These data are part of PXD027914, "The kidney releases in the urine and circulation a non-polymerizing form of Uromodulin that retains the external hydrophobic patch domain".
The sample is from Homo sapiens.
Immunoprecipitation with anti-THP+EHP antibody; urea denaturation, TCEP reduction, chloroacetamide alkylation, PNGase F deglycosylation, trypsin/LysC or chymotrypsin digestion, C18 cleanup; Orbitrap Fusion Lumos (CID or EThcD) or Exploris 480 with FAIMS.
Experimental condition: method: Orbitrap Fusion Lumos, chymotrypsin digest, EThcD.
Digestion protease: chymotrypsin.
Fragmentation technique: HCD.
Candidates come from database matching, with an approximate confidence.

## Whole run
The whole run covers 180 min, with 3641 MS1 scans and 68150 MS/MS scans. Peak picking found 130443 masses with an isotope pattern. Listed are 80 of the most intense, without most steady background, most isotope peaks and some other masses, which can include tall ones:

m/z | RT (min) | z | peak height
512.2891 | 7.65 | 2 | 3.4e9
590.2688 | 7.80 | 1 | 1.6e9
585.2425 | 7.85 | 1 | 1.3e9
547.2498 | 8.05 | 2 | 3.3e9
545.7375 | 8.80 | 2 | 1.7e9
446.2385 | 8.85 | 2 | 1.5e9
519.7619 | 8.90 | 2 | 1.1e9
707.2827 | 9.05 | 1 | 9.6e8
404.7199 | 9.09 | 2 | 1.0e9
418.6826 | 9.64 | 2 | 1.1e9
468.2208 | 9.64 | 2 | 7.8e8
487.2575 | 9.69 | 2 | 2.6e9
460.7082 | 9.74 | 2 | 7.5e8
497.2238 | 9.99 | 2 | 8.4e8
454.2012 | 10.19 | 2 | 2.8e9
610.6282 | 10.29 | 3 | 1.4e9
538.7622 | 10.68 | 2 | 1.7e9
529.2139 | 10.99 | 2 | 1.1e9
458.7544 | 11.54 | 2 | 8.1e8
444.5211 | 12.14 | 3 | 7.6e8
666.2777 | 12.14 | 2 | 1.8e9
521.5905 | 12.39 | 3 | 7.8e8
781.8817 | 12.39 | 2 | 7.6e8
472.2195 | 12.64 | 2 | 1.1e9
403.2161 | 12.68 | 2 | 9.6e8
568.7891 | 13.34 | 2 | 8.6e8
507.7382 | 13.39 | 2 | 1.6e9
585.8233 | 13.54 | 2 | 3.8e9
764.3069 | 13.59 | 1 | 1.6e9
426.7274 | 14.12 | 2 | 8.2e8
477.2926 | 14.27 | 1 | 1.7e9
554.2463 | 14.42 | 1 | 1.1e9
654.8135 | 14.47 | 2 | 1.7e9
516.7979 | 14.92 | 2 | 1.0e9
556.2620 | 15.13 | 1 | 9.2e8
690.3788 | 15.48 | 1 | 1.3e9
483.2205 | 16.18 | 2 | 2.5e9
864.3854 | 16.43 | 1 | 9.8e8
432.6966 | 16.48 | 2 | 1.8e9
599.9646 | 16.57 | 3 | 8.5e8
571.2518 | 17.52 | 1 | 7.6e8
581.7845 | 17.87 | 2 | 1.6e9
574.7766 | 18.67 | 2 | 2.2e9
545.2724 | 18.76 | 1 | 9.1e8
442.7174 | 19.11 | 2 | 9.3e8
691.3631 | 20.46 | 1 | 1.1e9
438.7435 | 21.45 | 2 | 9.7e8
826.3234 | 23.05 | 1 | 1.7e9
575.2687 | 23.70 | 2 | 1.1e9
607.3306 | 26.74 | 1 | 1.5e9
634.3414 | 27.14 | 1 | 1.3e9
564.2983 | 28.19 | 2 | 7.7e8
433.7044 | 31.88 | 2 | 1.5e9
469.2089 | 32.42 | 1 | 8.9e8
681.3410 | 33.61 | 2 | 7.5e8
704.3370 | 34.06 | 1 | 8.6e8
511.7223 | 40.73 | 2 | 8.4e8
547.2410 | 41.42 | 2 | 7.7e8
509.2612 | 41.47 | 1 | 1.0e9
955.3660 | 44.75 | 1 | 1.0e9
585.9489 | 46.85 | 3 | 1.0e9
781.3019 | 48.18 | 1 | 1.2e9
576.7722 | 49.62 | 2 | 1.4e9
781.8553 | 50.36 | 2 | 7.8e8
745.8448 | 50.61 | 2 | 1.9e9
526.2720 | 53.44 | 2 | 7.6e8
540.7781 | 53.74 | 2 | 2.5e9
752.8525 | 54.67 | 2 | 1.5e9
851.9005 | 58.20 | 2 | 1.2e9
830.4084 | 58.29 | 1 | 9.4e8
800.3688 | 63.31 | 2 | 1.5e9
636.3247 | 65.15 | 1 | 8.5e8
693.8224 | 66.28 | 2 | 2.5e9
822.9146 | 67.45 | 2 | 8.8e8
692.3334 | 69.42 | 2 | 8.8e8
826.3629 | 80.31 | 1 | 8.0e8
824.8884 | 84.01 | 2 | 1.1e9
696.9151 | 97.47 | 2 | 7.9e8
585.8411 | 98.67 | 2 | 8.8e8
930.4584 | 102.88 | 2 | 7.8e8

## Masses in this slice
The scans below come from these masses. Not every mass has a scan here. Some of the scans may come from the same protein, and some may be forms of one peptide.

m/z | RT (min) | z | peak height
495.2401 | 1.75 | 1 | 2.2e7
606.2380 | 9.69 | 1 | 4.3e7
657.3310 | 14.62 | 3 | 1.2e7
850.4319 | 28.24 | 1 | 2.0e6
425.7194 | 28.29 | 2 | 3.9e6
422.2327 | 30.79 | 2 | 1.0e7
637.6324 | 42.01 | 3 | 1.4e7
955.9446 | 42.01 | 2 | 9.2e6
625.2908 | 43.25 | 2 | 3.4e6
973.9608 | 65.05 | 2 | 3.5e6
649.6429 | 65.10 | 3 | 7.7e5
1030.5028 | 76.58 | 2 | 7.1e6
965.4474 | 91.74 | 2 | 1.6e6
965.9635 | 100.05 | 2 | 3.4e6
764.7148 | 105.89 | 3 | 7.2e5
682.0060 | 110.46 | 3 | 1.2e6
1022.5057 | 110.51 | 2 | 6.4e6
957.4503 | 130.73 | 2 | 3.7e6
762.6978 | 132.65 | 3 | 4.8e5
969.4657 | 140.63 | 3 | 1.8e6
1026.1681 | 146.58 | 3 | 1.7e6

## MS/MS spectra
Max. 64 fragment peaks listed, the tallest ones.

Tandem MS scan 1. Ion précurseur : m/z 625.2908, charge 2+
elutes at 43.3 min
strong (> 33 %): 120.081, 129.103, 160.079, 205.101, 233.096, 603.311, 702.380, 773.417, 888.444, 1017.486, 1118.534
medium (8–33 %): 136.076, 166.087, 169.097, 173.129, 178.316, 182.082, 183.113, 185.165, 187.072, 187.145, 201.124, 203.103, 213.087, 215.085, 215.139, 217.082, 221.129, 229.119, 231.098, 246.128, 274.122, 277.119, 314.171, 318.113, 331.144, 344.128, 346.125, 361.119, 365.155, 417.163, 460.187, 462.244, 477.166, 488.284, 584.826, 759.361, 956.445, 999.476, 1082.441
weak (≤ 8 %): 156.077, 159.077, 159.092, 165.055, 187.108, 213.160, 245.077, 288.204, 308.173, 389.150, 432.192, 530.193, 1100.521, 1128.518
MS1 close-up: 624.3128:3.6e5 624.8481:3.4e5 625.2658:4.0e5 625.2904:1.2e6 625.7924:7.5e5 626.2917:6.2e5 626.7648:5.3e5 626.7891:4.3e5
Peak identities:
288.20: y2 +RL
488.28: y4 +AE
603.31: y5 +D
702.38: y6 +V
773.42: y7 +A
888.44: y8 +D
1017.49: y9 +E
1118.53: y10 +T
233.10: b2 +MT
477.17: b4 +ED
999.48: y9-H2O
1100.52: y10-H2O
215.09: b2-H2O
344.13: b3-H2O
530.19: b5-H2O
205.10: a2
159.08: int(DA-CO)
187.07: int(DA)
203.10: int(TE-CO)
213.09: int(TE-H2O)
217.08: int(ED-CO)
231.10: int(TE)
245.08: int(ED)
346.13: int(TED)
417.16: int(TEDA)
First choice: MTEDAVDAERL
ID confidence: 99%
Alternative assignments: none close

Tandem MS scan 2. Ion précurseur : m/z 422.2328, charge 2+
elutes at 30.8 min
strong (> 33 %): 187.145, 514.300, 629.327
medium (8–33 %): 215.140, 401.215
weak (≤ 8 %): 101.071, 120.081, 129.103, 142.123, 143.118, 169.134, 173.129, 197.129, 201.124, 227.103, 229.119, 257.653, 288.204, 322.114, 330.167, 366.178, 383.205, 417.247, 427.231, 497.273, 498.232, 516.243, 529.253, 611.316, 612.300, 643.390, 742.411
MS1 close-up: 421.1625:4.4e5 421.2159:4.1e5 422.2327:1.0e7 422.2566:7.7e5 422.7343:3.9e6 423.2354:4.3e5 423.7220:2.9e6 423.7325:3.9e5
Peak identities:
288.20: y2 +RL
417.25: y3 +E
514.30: y4 +P
257.65: y4 2+
629.33: y5 +D
742.41: y6 +L
215.14: b2 +TL
330.17: b3 +D
497.27: y4-NH3
611.32: y5-H2O
612.30: y5-NH3
197.13: b2-H2O
187.15: a2
201.12: int(LD-CO)
227.10: int(PE)
229.12: int(LD)
383.21: int(PER)
498.23: int(DPER)
First choice: TLDPERL
ID confidence: 99%
Alternative assignments: none close

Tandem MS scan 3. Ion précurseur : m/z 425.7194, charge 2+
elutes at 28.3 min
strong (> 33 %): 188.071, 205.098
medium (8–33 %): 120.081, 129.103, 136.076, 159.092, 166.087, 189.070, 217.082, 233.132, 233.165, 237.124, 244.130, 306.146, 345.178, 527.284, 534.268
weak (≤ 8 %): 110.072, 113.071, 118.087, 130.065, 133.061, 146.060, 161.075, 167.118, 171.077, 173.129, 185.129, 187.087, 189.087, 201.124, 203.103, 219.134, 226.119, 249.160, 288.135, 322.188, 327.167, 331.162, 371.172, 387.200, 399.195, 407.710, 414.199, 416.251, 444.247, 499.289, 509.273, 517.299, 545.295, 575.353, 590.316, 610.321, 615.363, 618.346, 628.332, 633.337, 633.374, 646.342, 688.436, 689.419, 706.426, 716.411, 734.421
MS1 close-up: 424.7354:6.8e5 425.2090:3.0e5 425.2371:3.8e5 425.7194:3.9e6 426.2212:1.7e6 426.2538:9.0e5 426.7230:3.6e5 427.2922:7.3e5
Peak identities:
205.10: y1 +W
306.15: y2 +T
244.13: b2 +KD
331.16: b3 +S
444.25: b4 +I
545.30: b5 +T
646.34: b6 +T
187.09: y1-H2O
288.14: y2-H2O
226.12: b2-H2O
527.28: b5-H2O
628.33: b6-H2O
416.25: a4
517.30: a5
618.35: a6
159.09: immonium W
First choice: KDSITTW
ID confidence: 90%
Alternative assignments: none close

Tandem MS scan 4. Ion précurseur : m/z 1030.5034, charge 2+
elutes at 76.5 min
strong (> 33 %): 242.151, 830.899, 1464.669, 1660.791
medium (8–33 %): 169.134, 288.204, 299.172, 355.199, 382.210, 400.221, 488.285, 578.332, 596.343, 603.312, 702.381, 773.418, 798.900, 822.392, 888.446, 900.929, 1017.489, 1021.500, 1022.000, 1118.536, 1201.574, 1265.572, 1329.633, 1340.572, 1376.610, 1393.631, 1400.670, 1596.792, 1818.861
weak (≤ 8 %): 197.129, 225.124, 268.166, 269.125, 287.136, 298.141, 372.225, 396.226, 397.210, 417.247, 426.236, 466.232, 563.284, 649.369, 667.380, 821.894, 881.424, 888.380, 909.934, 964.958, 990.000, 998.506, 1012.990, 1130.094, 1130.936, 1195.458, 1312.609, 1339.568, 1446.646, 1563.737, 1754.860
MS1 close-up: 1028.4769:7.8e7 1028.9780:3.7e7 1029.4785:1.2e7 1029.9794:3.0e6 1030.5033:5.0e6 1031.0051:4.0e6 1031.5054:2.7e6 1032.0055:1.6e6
Compared with scan 1, this peptide measures about 810.43 Da heavier. The peaks in common include scan 1's y2, y4, y5, y6, y7, y8, y9 and y10.
Peak identities:
288.20: y2 +RL
417.25: y3 +E
488.29: y4 +A
603.31: y5 +D
702.38: y6 +V
773.42: y7 +A
888.45: y8 +D
1017.49: y9 +E
1118.54: y10 +T
1265.57: y11 +M[Oxidation]
1393.63: y12 +Q
1464.67: y13 +A
1563.74: y14 +V
1660.79: y15 +P
830.90: y15 2+
881.42: y16 2+ +T
1818.86: y17 +G
909.93: y17 2+
242.15: b2 +LQ
299.17: b3 +G
400.22: b4 +T
596.34: b6 +PV
667.38: b7 +A
964.96: b18 2+
1201.57: y11-CH4SO
1329.63: y12-CH4SO
1376.61: y12-NH3
1400.67: y13-CH4SO
1446.65: y13-H2O
1596.79: y15-CH4SO
798.90: y15-CH4SO 2+
821.89: y15-H2O 2+
822.39: y15-NH3 2+
1754.86: y17-CH4SO
900.93: y17-H2O 2+
225.12: b2-NH3
382.21: b4-H2O
578.33: b6-H2O
649.37: b7-H2O
372.23: a4
998.51: p-CH4SO 2+
1021.50: p-H2O 2+
1022.00: p-NH3 2+
169.13: int(PV-CO)
197.13: int(PV)
268.17: int(PVA)
269.13: int(QGT-H2O)
287.14: int(QGT)
355.20: int(GTPV)
396.23: int(PVAQ)
First choice: LQGTPVAQM[Oxidation]TEDAVDAERL
ID confidence: 99%
Alternative assignments: none close

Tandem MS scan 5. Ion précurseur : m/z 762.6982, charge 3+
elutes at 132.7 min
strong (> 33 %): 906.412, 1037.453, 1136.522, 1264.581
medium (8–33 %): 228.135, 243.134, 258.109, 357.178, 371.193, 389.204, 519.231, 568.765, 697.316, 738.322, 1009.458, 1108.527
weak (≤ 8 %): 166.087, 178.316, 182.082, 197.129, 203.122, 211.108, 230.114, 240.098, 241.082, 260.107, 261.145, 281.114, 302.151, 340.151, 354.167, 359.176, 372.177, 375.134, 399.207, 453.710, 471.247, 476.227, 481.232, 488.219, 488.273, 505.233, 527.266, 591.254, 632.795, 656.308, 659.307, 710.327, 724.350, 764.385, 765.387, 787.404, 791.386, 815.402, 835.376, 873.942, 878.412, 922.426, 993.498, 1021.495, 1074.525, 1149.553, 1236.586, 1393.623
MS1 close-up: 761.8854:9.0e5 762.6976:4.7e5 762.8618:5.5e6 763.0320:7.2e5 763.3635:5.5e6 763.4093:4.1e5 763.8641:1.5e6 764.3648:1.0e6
Peak identities:
166.09: y1 +F
281.11: y2 +D
1074.53: b10
724.35: b13 2+ +PFE
873.94: b16 2+ +VTV
471.25: b9-H2O 2+
815.40: b15-H2O 2+
First choice: SDKKGIC[Carbamidomethyl]VADPFEVTVMQDF
ID confidence: 80%
Alternative assignments: none close

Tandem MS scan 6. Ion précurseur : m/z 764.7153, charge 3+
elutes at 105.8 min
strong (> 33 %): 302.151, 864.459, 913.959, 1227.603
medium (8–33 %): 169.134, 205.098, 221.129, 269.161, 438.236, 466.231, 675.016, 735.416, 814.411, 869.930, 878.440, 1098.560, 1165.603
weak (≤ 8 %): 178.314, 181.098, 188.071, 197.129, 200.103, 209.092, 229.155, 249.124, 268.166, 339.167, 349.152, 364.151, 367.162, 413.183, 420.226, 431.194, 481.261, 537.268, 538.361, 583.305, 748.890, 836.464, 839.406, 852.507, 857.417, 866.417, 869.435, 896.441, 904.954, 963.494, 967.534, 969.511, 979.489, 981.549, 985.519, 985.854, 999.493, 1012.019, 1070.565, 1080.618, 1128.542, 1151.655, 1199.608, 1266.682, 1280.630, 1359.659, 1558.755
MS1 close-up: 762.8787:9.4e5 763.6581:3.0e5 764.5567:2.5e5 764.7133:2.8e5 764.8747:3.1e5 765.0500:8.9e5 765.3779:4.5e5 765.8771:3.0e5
Peak identities:
269.16: y2 +HL
981.55: y8
1080.62: y9 +V
1151.66: y10 +A
1266.68: y11 +D
748.89: y13 2+ +TE
814.41: y14 2+ +M
878.44: y15 2+ +Q
913.96: y16 2+ +A
963.49: y17 2+ +V
1012.02: y18 2+ +P
675.02: y18 3+
367.16: b4
466.23: b5 +V
537.27: b6 +A
869.44: y15-H2O 2+
869.93: y15-NH3 2+
904.95: y16-H2O 2+
349.15: b4-H2O
339.17: a4
438.24: a5
268.17: int(PVA)
First choice: Q[Ammonia-loss]GTPVAQMTEDAVDAERLKHL
ID confidence: 70%
Alternative assignments: none close

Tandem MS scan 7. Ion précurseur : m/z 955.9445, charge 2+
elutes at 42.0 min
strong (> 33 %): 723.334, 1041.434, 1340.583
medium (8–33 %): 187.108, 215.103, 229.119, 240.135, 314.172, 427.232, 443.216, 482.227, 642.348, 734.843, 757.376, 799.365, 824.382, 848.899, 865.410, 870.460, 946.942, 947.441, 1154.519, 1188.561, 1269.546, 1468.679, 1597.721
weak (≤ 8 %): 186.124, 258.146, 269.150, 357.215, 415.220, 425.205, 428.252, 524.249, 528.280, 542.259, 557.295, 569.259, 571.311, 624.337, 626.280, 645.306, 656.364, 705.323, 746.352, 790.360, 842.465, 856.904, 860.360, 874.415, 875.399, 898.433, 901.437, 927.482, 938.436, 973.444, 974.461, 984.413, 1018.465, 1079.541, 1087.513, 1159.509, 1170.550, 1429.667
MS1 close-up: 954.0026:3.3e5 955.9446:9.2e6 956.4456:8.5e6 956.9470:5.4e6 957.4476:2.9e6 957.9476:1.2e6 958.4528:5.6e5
Peak identities:
425.21: y3 +KDY
482.23: y4 +G
569.26: y5 +S
626.28: y6 +G
723.33: y7 +P
824.38: y8 +T
984.41: y9 +C[Carbamidomethyl]
1041.43: y10 +G
1154.52: y11 +I
1269.55: y12 +D
1340.58: y13 +A
1468.68: y14 +K
734.84: y14 2+
1597.72: y15 +E
799.37: y15 2+
848.90: y16 2+ +V
898.43: y17 2+ +V
215.10: b2 +DV
314.17: b3 +V
443.22: b4 +E
571.31: b5 +K
642.35: b6 +A
757.38: b7 +D
870.46: b8 +I
927.48: b9 +G
1087.51: b10 +C[Carbamidomethyl]
1188.56: b11 +T
1429.67: b14 +PGS
865.41: b17 2+ +GKD
705.32: y7-H2O
790.36: y15-H2O 2+
624.34: b6-H2O
1170.55: b11-H2O
856.90: b17-NH3 2+
187.11: a2
415.22: a4
842.47: a8
946.94: p-H2O 2+
947.44: p-NH3 2+
186.12: int(GK)
229.12: int(VE)
240.14: int(EK-H2O)
258.15: int(EK)
357.22: int(VEK)
427.23: int(PGSGK)
428.25: int(VEKA)
542.26: int(PGSGKD)
First choice: DVVEKADIGC[Carbamidomethyl]TPGSGKDY
ID confidence: 99%
Alternative assignments: none close

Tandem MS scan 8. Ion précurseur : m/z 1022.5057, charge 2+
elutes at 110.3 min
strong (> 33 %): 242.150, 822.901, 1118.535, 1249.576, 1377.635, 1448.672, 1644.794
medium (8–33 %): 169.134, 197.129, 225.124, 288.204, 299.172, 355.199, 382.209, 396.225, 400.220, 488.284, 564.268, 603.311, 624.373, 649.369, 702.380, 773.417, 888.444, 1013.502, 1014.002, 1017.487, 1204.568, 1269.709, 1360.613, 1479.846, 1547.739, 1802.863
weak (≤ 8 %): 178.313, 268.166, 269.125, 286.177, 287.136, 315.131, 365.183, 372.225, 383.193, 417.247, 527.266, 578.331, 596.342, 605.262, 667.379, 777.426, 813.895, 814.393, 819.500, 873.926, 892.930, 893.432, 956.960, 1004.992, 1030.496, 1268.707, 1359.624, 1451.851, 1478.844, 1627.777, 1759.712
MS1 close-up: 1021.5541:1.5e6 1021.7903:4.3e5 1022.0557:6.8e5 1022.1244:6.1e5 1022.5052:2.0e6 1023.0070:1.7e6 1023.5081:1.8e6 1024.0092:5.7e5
Relative to scan 4, the neutral mass is about 16.00 Da lighter. Recurring here: that scan's y3, y4, y5, y6, y7, y8, y9 and y10. Shifted by that mass, divided by the ion's charge: that scan's b18 2+ to 956.96, y11 to 1249.58, y12 to 1377.64, y13 to 1448.67, y14 to 1547.74.
Peak identities:
288.20: y2 +RL
417.25: y3 +E
488.28: y4 +A
603.31: y5 +D
702.38: y6 +V
773.42: y7 +A
888.44: y8 +D
1017.49: y9 +E
1118.54: y10 +T
1249.58: y11 +M
1377.64: y12 +Q
1448.67: y13 +A
1547.74: y14 +V
1644.79: y15 +P
822.90: y15 2+
1802.86: y17 +GT
242.15: b2 +LQ
299.17: b3 +G
400.22: b4 +T
596.34: b6 +PV
667.38: b7 +A
1627.78: b16
956.96: b18 2+ +ER
1359.62: y12-H2O
1360.61: y12-NH3
813.90: y15-H2O 2+
814.39: y15-NH3 2+
892.93: y17-H2O 2+
225.12: b2-NH3
382.21: b4-H2O
383.19: b4-NH3
578.33: b6-H2O
649.37: b7-H2O
777.43: b8-H2O
372.23: a4
1013.50: p-H2O 2+
1014.00: p-NH3 2+
169.13: int(PV-CO)
197.13: int(PV)
268.17: int(PVA)
269.13: int(QGT-H2O)
287.14: int(QGT)
355.20: int(GTPV)
396.23: int(PVAQ)
527.27: int(PVAQM)
893.43: y17-H2O 2+ iso1
First choice: LQGTPVAQMTEDAVDAERL
ID confidence: 99%
Alternative assignments: none close

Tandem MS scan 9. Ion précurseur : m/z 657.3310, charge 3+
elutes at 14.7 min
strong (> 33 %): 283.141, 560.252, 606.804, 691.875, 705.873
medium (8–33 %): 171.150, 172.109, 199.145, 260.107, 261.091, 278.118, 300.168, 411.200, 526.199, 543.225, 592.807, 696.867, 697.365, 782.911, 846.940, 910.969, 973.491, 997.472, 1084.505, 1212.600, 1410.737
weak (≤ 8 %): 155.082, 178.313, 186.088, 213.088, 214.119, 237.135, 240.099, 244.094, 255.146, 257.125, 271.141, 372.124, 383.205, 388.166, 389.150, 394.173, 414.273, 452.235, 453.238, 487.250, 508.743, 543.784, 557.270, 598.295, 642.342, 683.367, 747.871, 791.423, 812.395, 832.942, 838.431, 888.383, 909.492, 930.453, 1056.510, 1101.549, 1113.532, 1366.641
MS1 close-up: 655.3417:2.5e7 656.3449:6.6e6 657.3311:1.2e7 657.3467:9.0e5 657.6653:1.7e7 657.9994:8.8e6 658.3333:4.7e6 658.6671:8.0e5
Peak identities:
278.12: y2 +QM
560.25: y5 +PGQ
199.15: b2 +VV
414.27: b4 +KS
930.45: b9
543.78: b10 2+ +R
1410.74: b13 +QPV
705.87: b13 2+
782.91: b15 2+ +PG
846.94: b16 2+ +Q
910.97: b17 2+ +Q
260.11: y2-H2O
261.09: y2-NH3
388.17: y3-H2O
389.15: y3-NH3
543.23: y5-NH3
696.87: b13-H2O 2+
697.37: b13-NH3 2+
838.43: b16-NH3 2+
171.15: a2
155.08: int(PG)
186.09: int(GQ)
257.13: int(QQ)
283.14: int(PGQ)
411.20: int(PGQQ)
First choice: VVKSGQSEDRQPVPGQQM
ID confidence: 90%
Alternative assignments: none close

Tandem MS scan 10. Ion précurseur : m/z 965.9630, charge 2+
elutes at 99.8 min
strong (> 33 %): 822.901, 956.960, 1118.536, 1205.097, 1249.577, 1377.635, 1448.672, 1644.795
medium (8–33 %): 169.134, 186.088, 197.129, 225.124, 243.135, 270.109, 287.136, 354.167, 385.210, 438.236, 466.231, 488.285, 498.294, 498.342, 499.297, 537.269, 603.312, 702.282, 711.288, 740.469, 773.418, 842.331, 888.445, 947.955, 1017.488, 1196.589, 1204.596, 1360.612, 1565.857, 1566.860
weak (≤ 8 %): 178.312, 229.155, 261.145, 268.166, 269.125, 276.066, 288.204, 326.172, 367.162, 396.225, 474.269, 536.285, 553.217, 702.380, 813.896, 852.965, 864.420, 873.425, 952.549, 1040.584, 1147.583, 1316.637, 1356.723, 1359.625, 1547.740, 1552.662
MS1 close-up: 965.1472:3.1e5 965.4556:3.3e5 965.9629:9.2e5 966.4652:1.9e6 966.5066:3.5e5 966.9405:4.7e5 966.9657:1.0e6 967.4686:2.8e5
Against scan 8, the neutral mass is about 113.09 Da lighter. Recurring here: scan 8's y9, y10, y11, y12, y13, y14, y15 and y15 2+. Moved by the same mass: that scan's b3 to 186.09 (b2 here), b4 to 287.14 (b3 here).
Peak identities:
288.20: y2 +RL
488.29: y4 +AE
603.31: y5 +D
702.38: y6 +V
773.42: y7 +A
888.45: y8 +D
1017.49: y9 +E
1118.54: y10 +T
1249.58: y11 +M
1377.64: y12 +Q
1448.67: y13 +A
1547.74: y14 +V
1644.80: y15 +P
822.90: y15 2+
873.43: y16 2+ +T
186.09: b2 +QG
287.14: b3 +T
1359.63: y12-H2O
1360.61: y12-NH3
813.90: y15-H2O 2+
864.42: y16-H2O 2+
269.13: b3-H2O
270.11: b3-NH3
367.16: b4-NH3
466.23: b5-NH3
536.29: b6-H2O
537.27: b6-NH3
956.96: p-H2O 2+
169.13: int(PV-CO)
197.13: int(PV)
268.17: int(PVA)
396.23: int(PVAQ)
First choice: QGTPVAQMTEDAVDAERL
ID confidence: 99%
Alternative assignments: none close

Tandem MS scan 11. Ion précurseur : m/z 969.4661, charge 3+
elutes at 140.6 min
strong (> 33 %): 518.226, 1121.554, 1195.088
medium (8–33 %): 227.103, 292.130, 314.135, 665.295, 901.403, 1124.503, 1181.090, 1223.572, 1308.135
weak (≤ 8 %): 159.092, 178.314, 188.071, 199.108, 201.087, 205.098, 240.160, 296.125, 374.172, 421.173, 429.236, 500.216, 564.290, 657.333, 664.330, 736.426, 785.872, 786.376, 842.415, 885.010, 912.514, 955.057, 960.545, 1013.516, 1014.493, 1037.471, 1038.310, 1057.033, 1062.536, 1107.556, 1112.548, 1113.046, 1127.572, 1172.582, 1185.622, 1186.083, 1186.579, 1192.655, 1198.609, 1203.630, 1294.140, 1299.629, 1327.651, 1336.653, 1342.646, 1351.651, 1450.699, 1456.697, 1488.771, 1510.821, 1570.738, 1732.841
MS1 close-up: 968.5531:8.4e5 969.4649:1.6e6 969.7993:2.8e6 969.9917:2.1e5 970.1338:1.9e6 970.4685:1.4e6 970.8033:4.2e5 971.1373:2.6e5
Peak identities:
205.10: y1 +W
292.13: y2 +S
421.17: y3 +E
518.23: y4 +P
665.30: y5 +F
1037.47: y8 +RSE
1124.50: y9 +S
1223.57: y10 +V
1336.65: y11 +I
1450.70: y12 +N
657.33: b6
786.38: b7 +E
901.40: b8 +D
1014.49: b9 +I
1127.57: b10 +I
564.29: b10 2+
1198.61: b11 +A
1327.65: b12 +E
664.33: b12 2+
1456.70: b13 +E
1570.74: b14 +N
785.87: b14 2+
842.42: b15 2+ +I
1013.52: b18 2+ +VSR
1057.03: b19 2+ +S
1121.55: b20 2+ +E
1195.09: b21 2+ +F
1308.14: b23 2+ +PE
1351.65: b24 2+ +S
500.22: y4-H2O
1112.55: b20-H2O 2+
1113.05: b20-NH3 2+
1186.08: b21-H2O 2+
1186.58: b21-NH3 2+
1299.63: b23-NH3 2+
1342.65: b24-H2O 2+
199.11: int(PE-CO)
201.09: int(AE)
227.10: int(PE)
296.13: int(PES-H2O)
314.14: int(PES)
374.17: int(EFP)
159.09: immonium W
First choice: ARSNLDEDIIAEENIVSRSEFPESW
ID confidence: 99%
Alternative assignments: none close

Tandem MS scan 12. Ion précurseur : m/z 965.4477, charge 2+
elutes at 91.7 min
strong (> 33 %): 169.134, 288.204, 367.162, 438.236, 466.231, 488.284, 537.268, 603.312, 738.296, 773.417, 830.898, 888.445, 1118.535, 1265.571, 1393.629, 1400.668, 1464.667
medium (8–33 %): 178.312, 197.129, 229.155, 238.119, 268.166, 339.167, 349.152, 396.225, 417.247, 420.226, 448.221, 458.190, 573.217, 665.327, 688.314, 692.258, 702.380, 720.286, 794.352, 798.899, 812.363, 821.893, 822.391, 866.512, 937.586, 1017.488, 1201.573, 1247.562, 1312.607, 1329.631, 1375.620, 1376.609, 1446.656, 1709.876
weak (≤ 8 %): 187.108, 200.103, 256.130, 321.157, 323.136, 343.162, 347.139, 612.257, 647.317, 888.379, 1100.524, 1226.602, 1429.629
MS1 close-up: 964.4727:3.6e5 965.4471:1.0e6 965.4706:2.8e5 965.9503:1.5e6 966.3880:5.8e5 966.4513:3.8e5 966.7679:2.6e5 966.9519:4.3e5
Against scan 10, the neutral mass is about 1.03 Da lighter. The peaks in common include scan 10's y2, y4, y5, y6, y7, y8, y9 and y10.
Peak identities:
288.20: y2 +RL
417.25: y3 +E
488.28: y4 +A
603.31: y5 +D
702.38: y6 +V
773.42: y7 +A
888.45: y8 +D
1017.49: y9 +E
1118.54: y10 +T
1265.57: y11 +M[Oxidation]
1393.63: y12 +Q
1464.67: y13 +A
830.90: y15 2+ +PV
367.16: b4
466.23: b5 +V
537.27: b6 +A
665.33: b7 +Q
812.36: b8 +M[Oxidation]
1100.52: y10-H2O
1201.57: y11-CH4SO
1247.56: y11-H2O
1329.63: y12-CH4SO
1375.62: y12-H2O
1376.61: y12-NH3
688.31: y12-H2O 2+
1400.67: y13-CH4SO
1446.66: y13-H2O
798.90: y15-CH4SO 2+
821.89: y15-H2O 2+
822.39: y15-NH3 2+
349.15: b4-H2O
448.22: b5-H2O
647.32: b7-H2O
794.35: b8-H2O
339.17: a4
438.24: a5
169.13: int(PV-CO)
197.13: int(PV)
200.10: int(AQ)
238.12: int(GTP-H2O)
256.13: int(GTP)
268.17: int(PVA)
347.14: int(AQM[Oxidation])
396.23: int(PVAQ)
First choice: Q[Ammonia-loss]GTPVAQM[Oxidation]TEDAVDAERL
ID confidence: 70%
Alternative assignments: none close

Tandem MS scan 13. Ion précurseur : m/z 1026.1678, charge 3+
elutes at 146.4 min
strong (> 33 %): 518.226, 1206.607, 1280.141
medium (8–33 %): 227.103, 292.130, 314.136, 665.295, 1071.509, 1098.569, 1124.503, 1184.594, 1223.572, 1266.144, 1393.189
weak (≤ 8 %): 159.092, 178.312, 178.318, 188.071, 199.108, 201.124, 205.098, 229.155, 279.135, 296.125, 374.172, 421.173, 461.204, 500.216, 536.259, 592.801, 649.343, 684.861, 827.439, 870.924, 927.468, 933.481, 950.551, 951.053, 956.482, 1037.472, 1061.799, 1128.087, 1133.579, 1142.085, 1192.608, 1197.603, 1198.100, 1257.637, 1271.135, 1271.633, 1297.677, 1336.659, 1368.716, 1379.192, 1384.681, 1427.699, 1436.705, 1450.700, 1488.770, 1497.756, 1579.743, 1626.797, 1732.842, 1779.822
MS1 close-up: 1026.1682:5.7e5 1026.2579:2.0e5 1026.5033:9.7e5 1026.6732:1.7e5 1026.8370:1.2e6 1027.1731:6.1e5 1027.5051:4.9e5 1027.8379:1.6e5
Compared with scan 11, the neutral mass is about 170.11 Da heavier. Shared peaks include scan 11's y3, y4, y5, y8, y9, y10, y11 and y12. Shifted by that mass: that scan's b6 to 827.44 (b8 here), b7 to 956.48 (b9 here), b8 to 1071.51 (b10 here), b9 to 1184.59 (b11 here), b10 to 1297.68 (b12 here).
Peak identities:
205.10: y1 +W
292.13: y2 +S
421.17: y3 +E
518.23: y4 +P
665.30: y5 +F
1037.47: y8 +RSE
1124.50: y9 +S
1223.57: y10 +V
1336.66: y11 +I
1450.70: y12 +N
1579.74: y13 +E
1779.82: y15 +AE
827.44: b8
956.48: b9 +E
1071.51: b10 +D
536.26: b10 2+
1184.59: b11 +I
592.80: b11 2+
1297.68: b12 +I
649.34: b12 2+
1368.72: b13 +A
684.86: b13 2+
1497.76: b14 +E
1626.80: b15 +E
870.92: b16 2+ +N
927.47: b17 2+ +I
1098.57: b20 2+ +VSR
1142.09: b21 2+ +S
1206.61: b22 2+ +E
1280.14: b23 2+ +F
1393.19: b25 2+ +PE
1436.71: b26 2+ +S
500.22: y4-H2O
1133.58: b21-NH3 2+
1197.60: b22-H2O 2+
1198.10: b22-NH3 2+
1271.14: b23-H2O 2+
1271.63: b23-NH3 2+
1384.68: b25-NH3 2+
1427.70: b26-H2O 2+
199.11: int(PE-CO)
227.10: int(PE)
296.13: int(PES-H2O)
314.14: int(PES)
374.17: int(EFP)
461.20: int(SEFP)
159.09: immonium W
First choice: GLARSNLDEDIIAEENIVSRSEFPESW
ID confidence: 99%
Alternative assignments: none close

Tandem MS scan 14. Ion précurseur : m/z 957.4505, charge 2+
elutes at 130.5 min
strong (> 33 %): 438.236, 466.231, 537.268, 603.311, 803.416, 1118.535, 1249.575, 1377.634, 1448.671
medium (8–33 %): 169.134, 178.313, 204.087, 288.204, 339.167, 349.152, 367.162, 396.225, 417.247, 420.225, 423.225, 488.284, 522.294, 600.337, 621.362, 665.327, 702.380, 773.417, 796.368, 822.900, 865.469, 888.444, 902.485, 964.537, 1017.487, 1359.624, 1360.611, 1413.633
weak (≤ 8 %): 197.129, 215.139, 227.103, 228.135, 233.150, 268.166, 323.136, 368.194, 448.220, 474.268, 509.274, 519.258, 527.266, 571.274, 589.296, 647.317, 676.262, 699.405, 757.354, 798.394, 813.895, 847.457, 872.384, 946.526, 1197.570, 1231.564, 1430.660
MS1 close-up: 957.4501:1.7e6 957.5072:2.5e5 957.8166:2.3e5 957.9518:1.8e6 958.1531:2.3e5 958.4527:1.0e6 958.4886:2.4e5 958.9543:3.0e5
Compared with scan 10, the neutral mass is about 17.02 Da lighter. The peaks in common include scan 10's y7, y8, y9, y10, y11, y12, y13 and y15 2+.
Peak identities:
288.20: y2 +RL
417.25: y3 +E
488.28: y4 +A
603.31: y5 +D
702.38: y6 +V
773.42: y7 +A
888.44: y8 +D
1017.49: y9 +E
1118.54: y10 +T
1249.58: y11 +M
1377.63: y12 +Q
1448.67: y13 +A
822.90: y15 2+ +PV
367.16: b4
466.23: b5 +V
537.27: b6 +A
665.33: b7 +Q
796.37: b8 +M
1231.56: y11-H2O
1359.62: y12-H2O
1360.61: y12-NH3
1430.66: y13-H2O
813.90: y15-H2O 2+
349.15: b4-H2O
448.22: b5-H2O
519.26: b6-H2O
647.32: b7-H2O
339.17: a4
438.24: a5
509.27: a6
169.13: int(PV-CO)
197.13: int(PV)
268.17: int(PVA)
396.23: int(PVAQ)
527.27: int(PVAQM)
First choice: Q[Ammonia-loss]GTPVAQMTEDAVDAERL
ID confidence: 70%
Alternative assignments: none close

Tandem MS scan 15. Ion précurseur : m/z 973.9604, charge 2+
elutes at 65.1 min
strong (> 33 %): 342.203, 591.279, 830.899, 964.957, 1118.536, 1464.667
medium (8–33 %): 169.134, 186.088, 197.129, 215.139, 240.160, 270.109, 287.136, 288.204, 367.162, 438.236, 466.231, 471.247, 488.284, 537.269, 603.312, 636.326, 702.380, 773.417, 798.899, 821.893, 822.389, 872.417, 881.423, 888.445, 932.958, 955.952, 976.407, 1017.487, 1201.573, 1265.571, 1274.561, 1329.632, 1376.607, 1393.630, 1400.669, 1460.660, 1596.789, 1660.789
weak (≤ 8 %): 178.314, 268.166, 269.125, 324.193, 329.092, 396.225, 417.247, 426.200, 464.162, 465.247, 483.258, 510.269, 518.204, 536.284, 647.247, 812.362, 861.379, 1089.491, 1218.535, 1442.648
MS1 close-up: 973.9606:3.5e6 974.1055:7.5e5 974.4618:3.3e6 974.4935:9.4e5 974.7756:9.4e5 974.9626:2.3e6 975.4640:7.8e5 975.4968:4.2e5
Compared with scan 10, the neutral mass is about 15.99 Da heavier. The peaks in common include that scan's y2, y4, y5, y6, y7, y8, y9 and y10. Shifted by that mass, divided by the ion's charge: scan 10's y11 to 1265.57, y12 to 1393.63, y13 to 1464.67, y15 to 1660.79, y15 2+ to 830.90.
Peak identities:
288.20: y2 +RL
417.25: y3 +E
488.28: y4 +A
603.31: y5 +D
702.38: y6 +V
773.42: y7 +A
888.45: y8 +D
1017.49: y9 +E
1118.54: y10 +T
1265.57: y11 +M[Oxidation]
1393.63: y12 +Q
1464.67: y13 +A
1660.79: y15 +PV
830.90: y15 2+
881.42: y16 2+ +T
186.09: b2 +QG
287.14: b3 +T
483.26: b5 +PV
1201.57: y11-CH4SO
1329.63: y12-CH4SO
1376.61: y12-NH3
1400.67: y13-CH4SO
1596.79: y15-CH4SO
798.90: y15-CH4SO 2+
821.89: y15-H2O 2+
822.39: y15-NH3 2+
872.42: y16-H2O 2+
269.13: b3-H2O
270.11: b3-NH3
367.16: b4-NH3
465.25: b5-H2O
466.23: b5-NH3
536.28: b6-H2O
537.27: b6-NH3
812.36: b8-NH3
964.96: p-H2O 2+
169.13: int(PV-CO)
197.13: int(PV)
268.17: int(PVA)
396.23: int(PVAQ)
First choice: QGTPVAQM[Oxidation]TEDAVDAERL
ID confidence: 99%
Alternative assignments: none close

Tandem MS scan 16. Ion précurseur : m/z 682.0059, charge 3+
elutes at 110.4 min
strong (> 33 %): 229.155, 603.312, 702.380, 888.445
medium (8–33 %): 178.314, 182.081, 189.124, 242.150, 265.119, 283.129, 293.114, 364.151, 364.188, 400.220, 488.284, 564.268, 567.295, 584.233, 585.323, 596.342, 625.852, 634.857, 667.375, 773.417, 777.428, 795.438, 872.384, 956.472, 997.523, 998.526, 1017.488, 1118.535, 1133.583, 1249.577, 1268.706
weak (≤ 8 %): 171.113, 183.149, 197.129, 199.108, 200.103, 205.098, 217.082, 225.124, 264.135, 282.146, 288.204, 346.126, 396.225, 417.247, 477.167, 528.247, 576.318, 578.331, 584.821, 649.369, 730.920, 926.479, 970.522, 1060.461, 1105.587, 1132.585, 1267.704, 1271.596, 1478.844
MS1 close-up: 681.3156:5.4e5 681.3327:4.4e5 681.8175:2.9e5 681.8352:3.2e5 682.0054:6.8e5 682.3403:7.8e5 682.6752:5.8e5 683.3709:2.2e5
Same neutral mass as scan 8, in a different charge state and at about the same time. The peaks in common include scan 8's y4, y5, y6, y7, y8, y9, y10 and y11.
Peak identities:
288.20: y2 +RL
417.25: y3 +E
488.28: y4 +A
603.31: y5 +D
702.38: y6 +V
773.42: y7 +A
888.45: y8 +D
1017.49: y9 +E
1118.54: y10 +T
1249.58: y11 +M
242.15: b2 +LQ
400.22: b4 +GT
596.34: b6 +PV
667.38: b7 +A
795.44: b8 +Q
926.48: b9 +M
1271.60: b12 +TED
225.12: b2-NH3
282.15: b3-NH3
578.33: b6-H2O
649.37: b7-H2O
777.43: b8-H2O
171.11: int(VA)
197.13: int(PV)
199.11: int(TP)
200.10: int(AQ)
346.13: int(TED)
396.23: int(PVAQ)
477.17: int(MTED)
First choice: LQGTPVAQMTEDAVDAERL
ID confidence: 99%
Alternative assignments: none close

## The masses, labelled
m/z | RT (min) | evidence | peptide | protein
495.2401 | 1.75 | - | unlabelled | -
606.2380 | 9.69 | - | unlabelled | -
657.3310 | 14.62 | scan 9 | VVKSGQSEDRQPVPGQQM | C3
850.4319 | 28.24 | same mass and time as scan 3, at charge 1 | KDSITTW | C3
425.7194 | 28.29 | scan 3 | KDSITTW | C3
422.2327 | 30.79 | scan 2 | TLDPERL | C3
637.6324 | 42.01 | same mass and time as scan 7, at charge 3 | DVVEKADIGC[Carbamidomethyl]TPGSGKDY | C3
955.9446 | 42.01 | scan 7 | DVVEKADIGC[Carbamidomethyl]TPGSGKDY | C3
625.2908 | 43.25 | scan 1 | MTEDAVDAERL | C3
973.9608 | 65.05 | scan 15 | QGTPVAQM[Oxidation]TEDAVDAERL | C3
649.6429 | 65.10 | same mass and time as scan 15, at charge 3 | QGTPVAQM[Oxidation]TEDAVDAERL | C3
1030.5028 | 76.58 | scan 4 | LQGTPVAQM[Oxidation]TEDAVDAERL | C3
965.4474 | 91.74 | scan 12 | Q[Ammonia-loss]GTPVAQM[Oxidation]TEDAVDAERL (uncertain) | C3, if the peptide is right
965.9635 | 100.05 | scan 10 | QGTPVAQMTEDAVDAERL | C3
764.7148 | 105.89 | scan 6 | Q[Ammonia-loss]GTPVAQMTEDAVDAERLKHL (uncertain) | C3, if the peptide is right
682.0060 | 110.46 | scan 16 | LQGTPVAQMTEDAVDAERL | C3
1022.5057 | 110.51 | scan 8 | LQGTPVAQMTEDAVDAERL | C3
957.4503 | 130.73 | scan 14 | Q[Ammonia-loss]GTPVAQMTEDAVDAERL (uncertain) | C3, if the peptide is right
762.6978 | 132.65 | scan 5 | SDKKGIC[Carbamidomethyl]VADPFEVTVMQDF (uncertain) | C3, if the peptide is right
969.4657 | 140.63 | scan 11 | ARSNLDEDIIAEENIVSRSEFPESW | C3
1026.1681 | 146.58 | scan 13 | GLARSNLDEDIIAEENIVSRSEFPESW | C3

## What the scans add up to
- Scans 1, 2, 3, 4, 7, 8, 9, 10, 11, 13, 15 and 16: 9 peptides of Complement C3 (C3, P01024). These scans cover residues 564-581, 618-635, 745-771, 796-802, 946-952 and 982-1000 of its 1663 residues. Scans 5, 6, 12 and 14 may belong here too.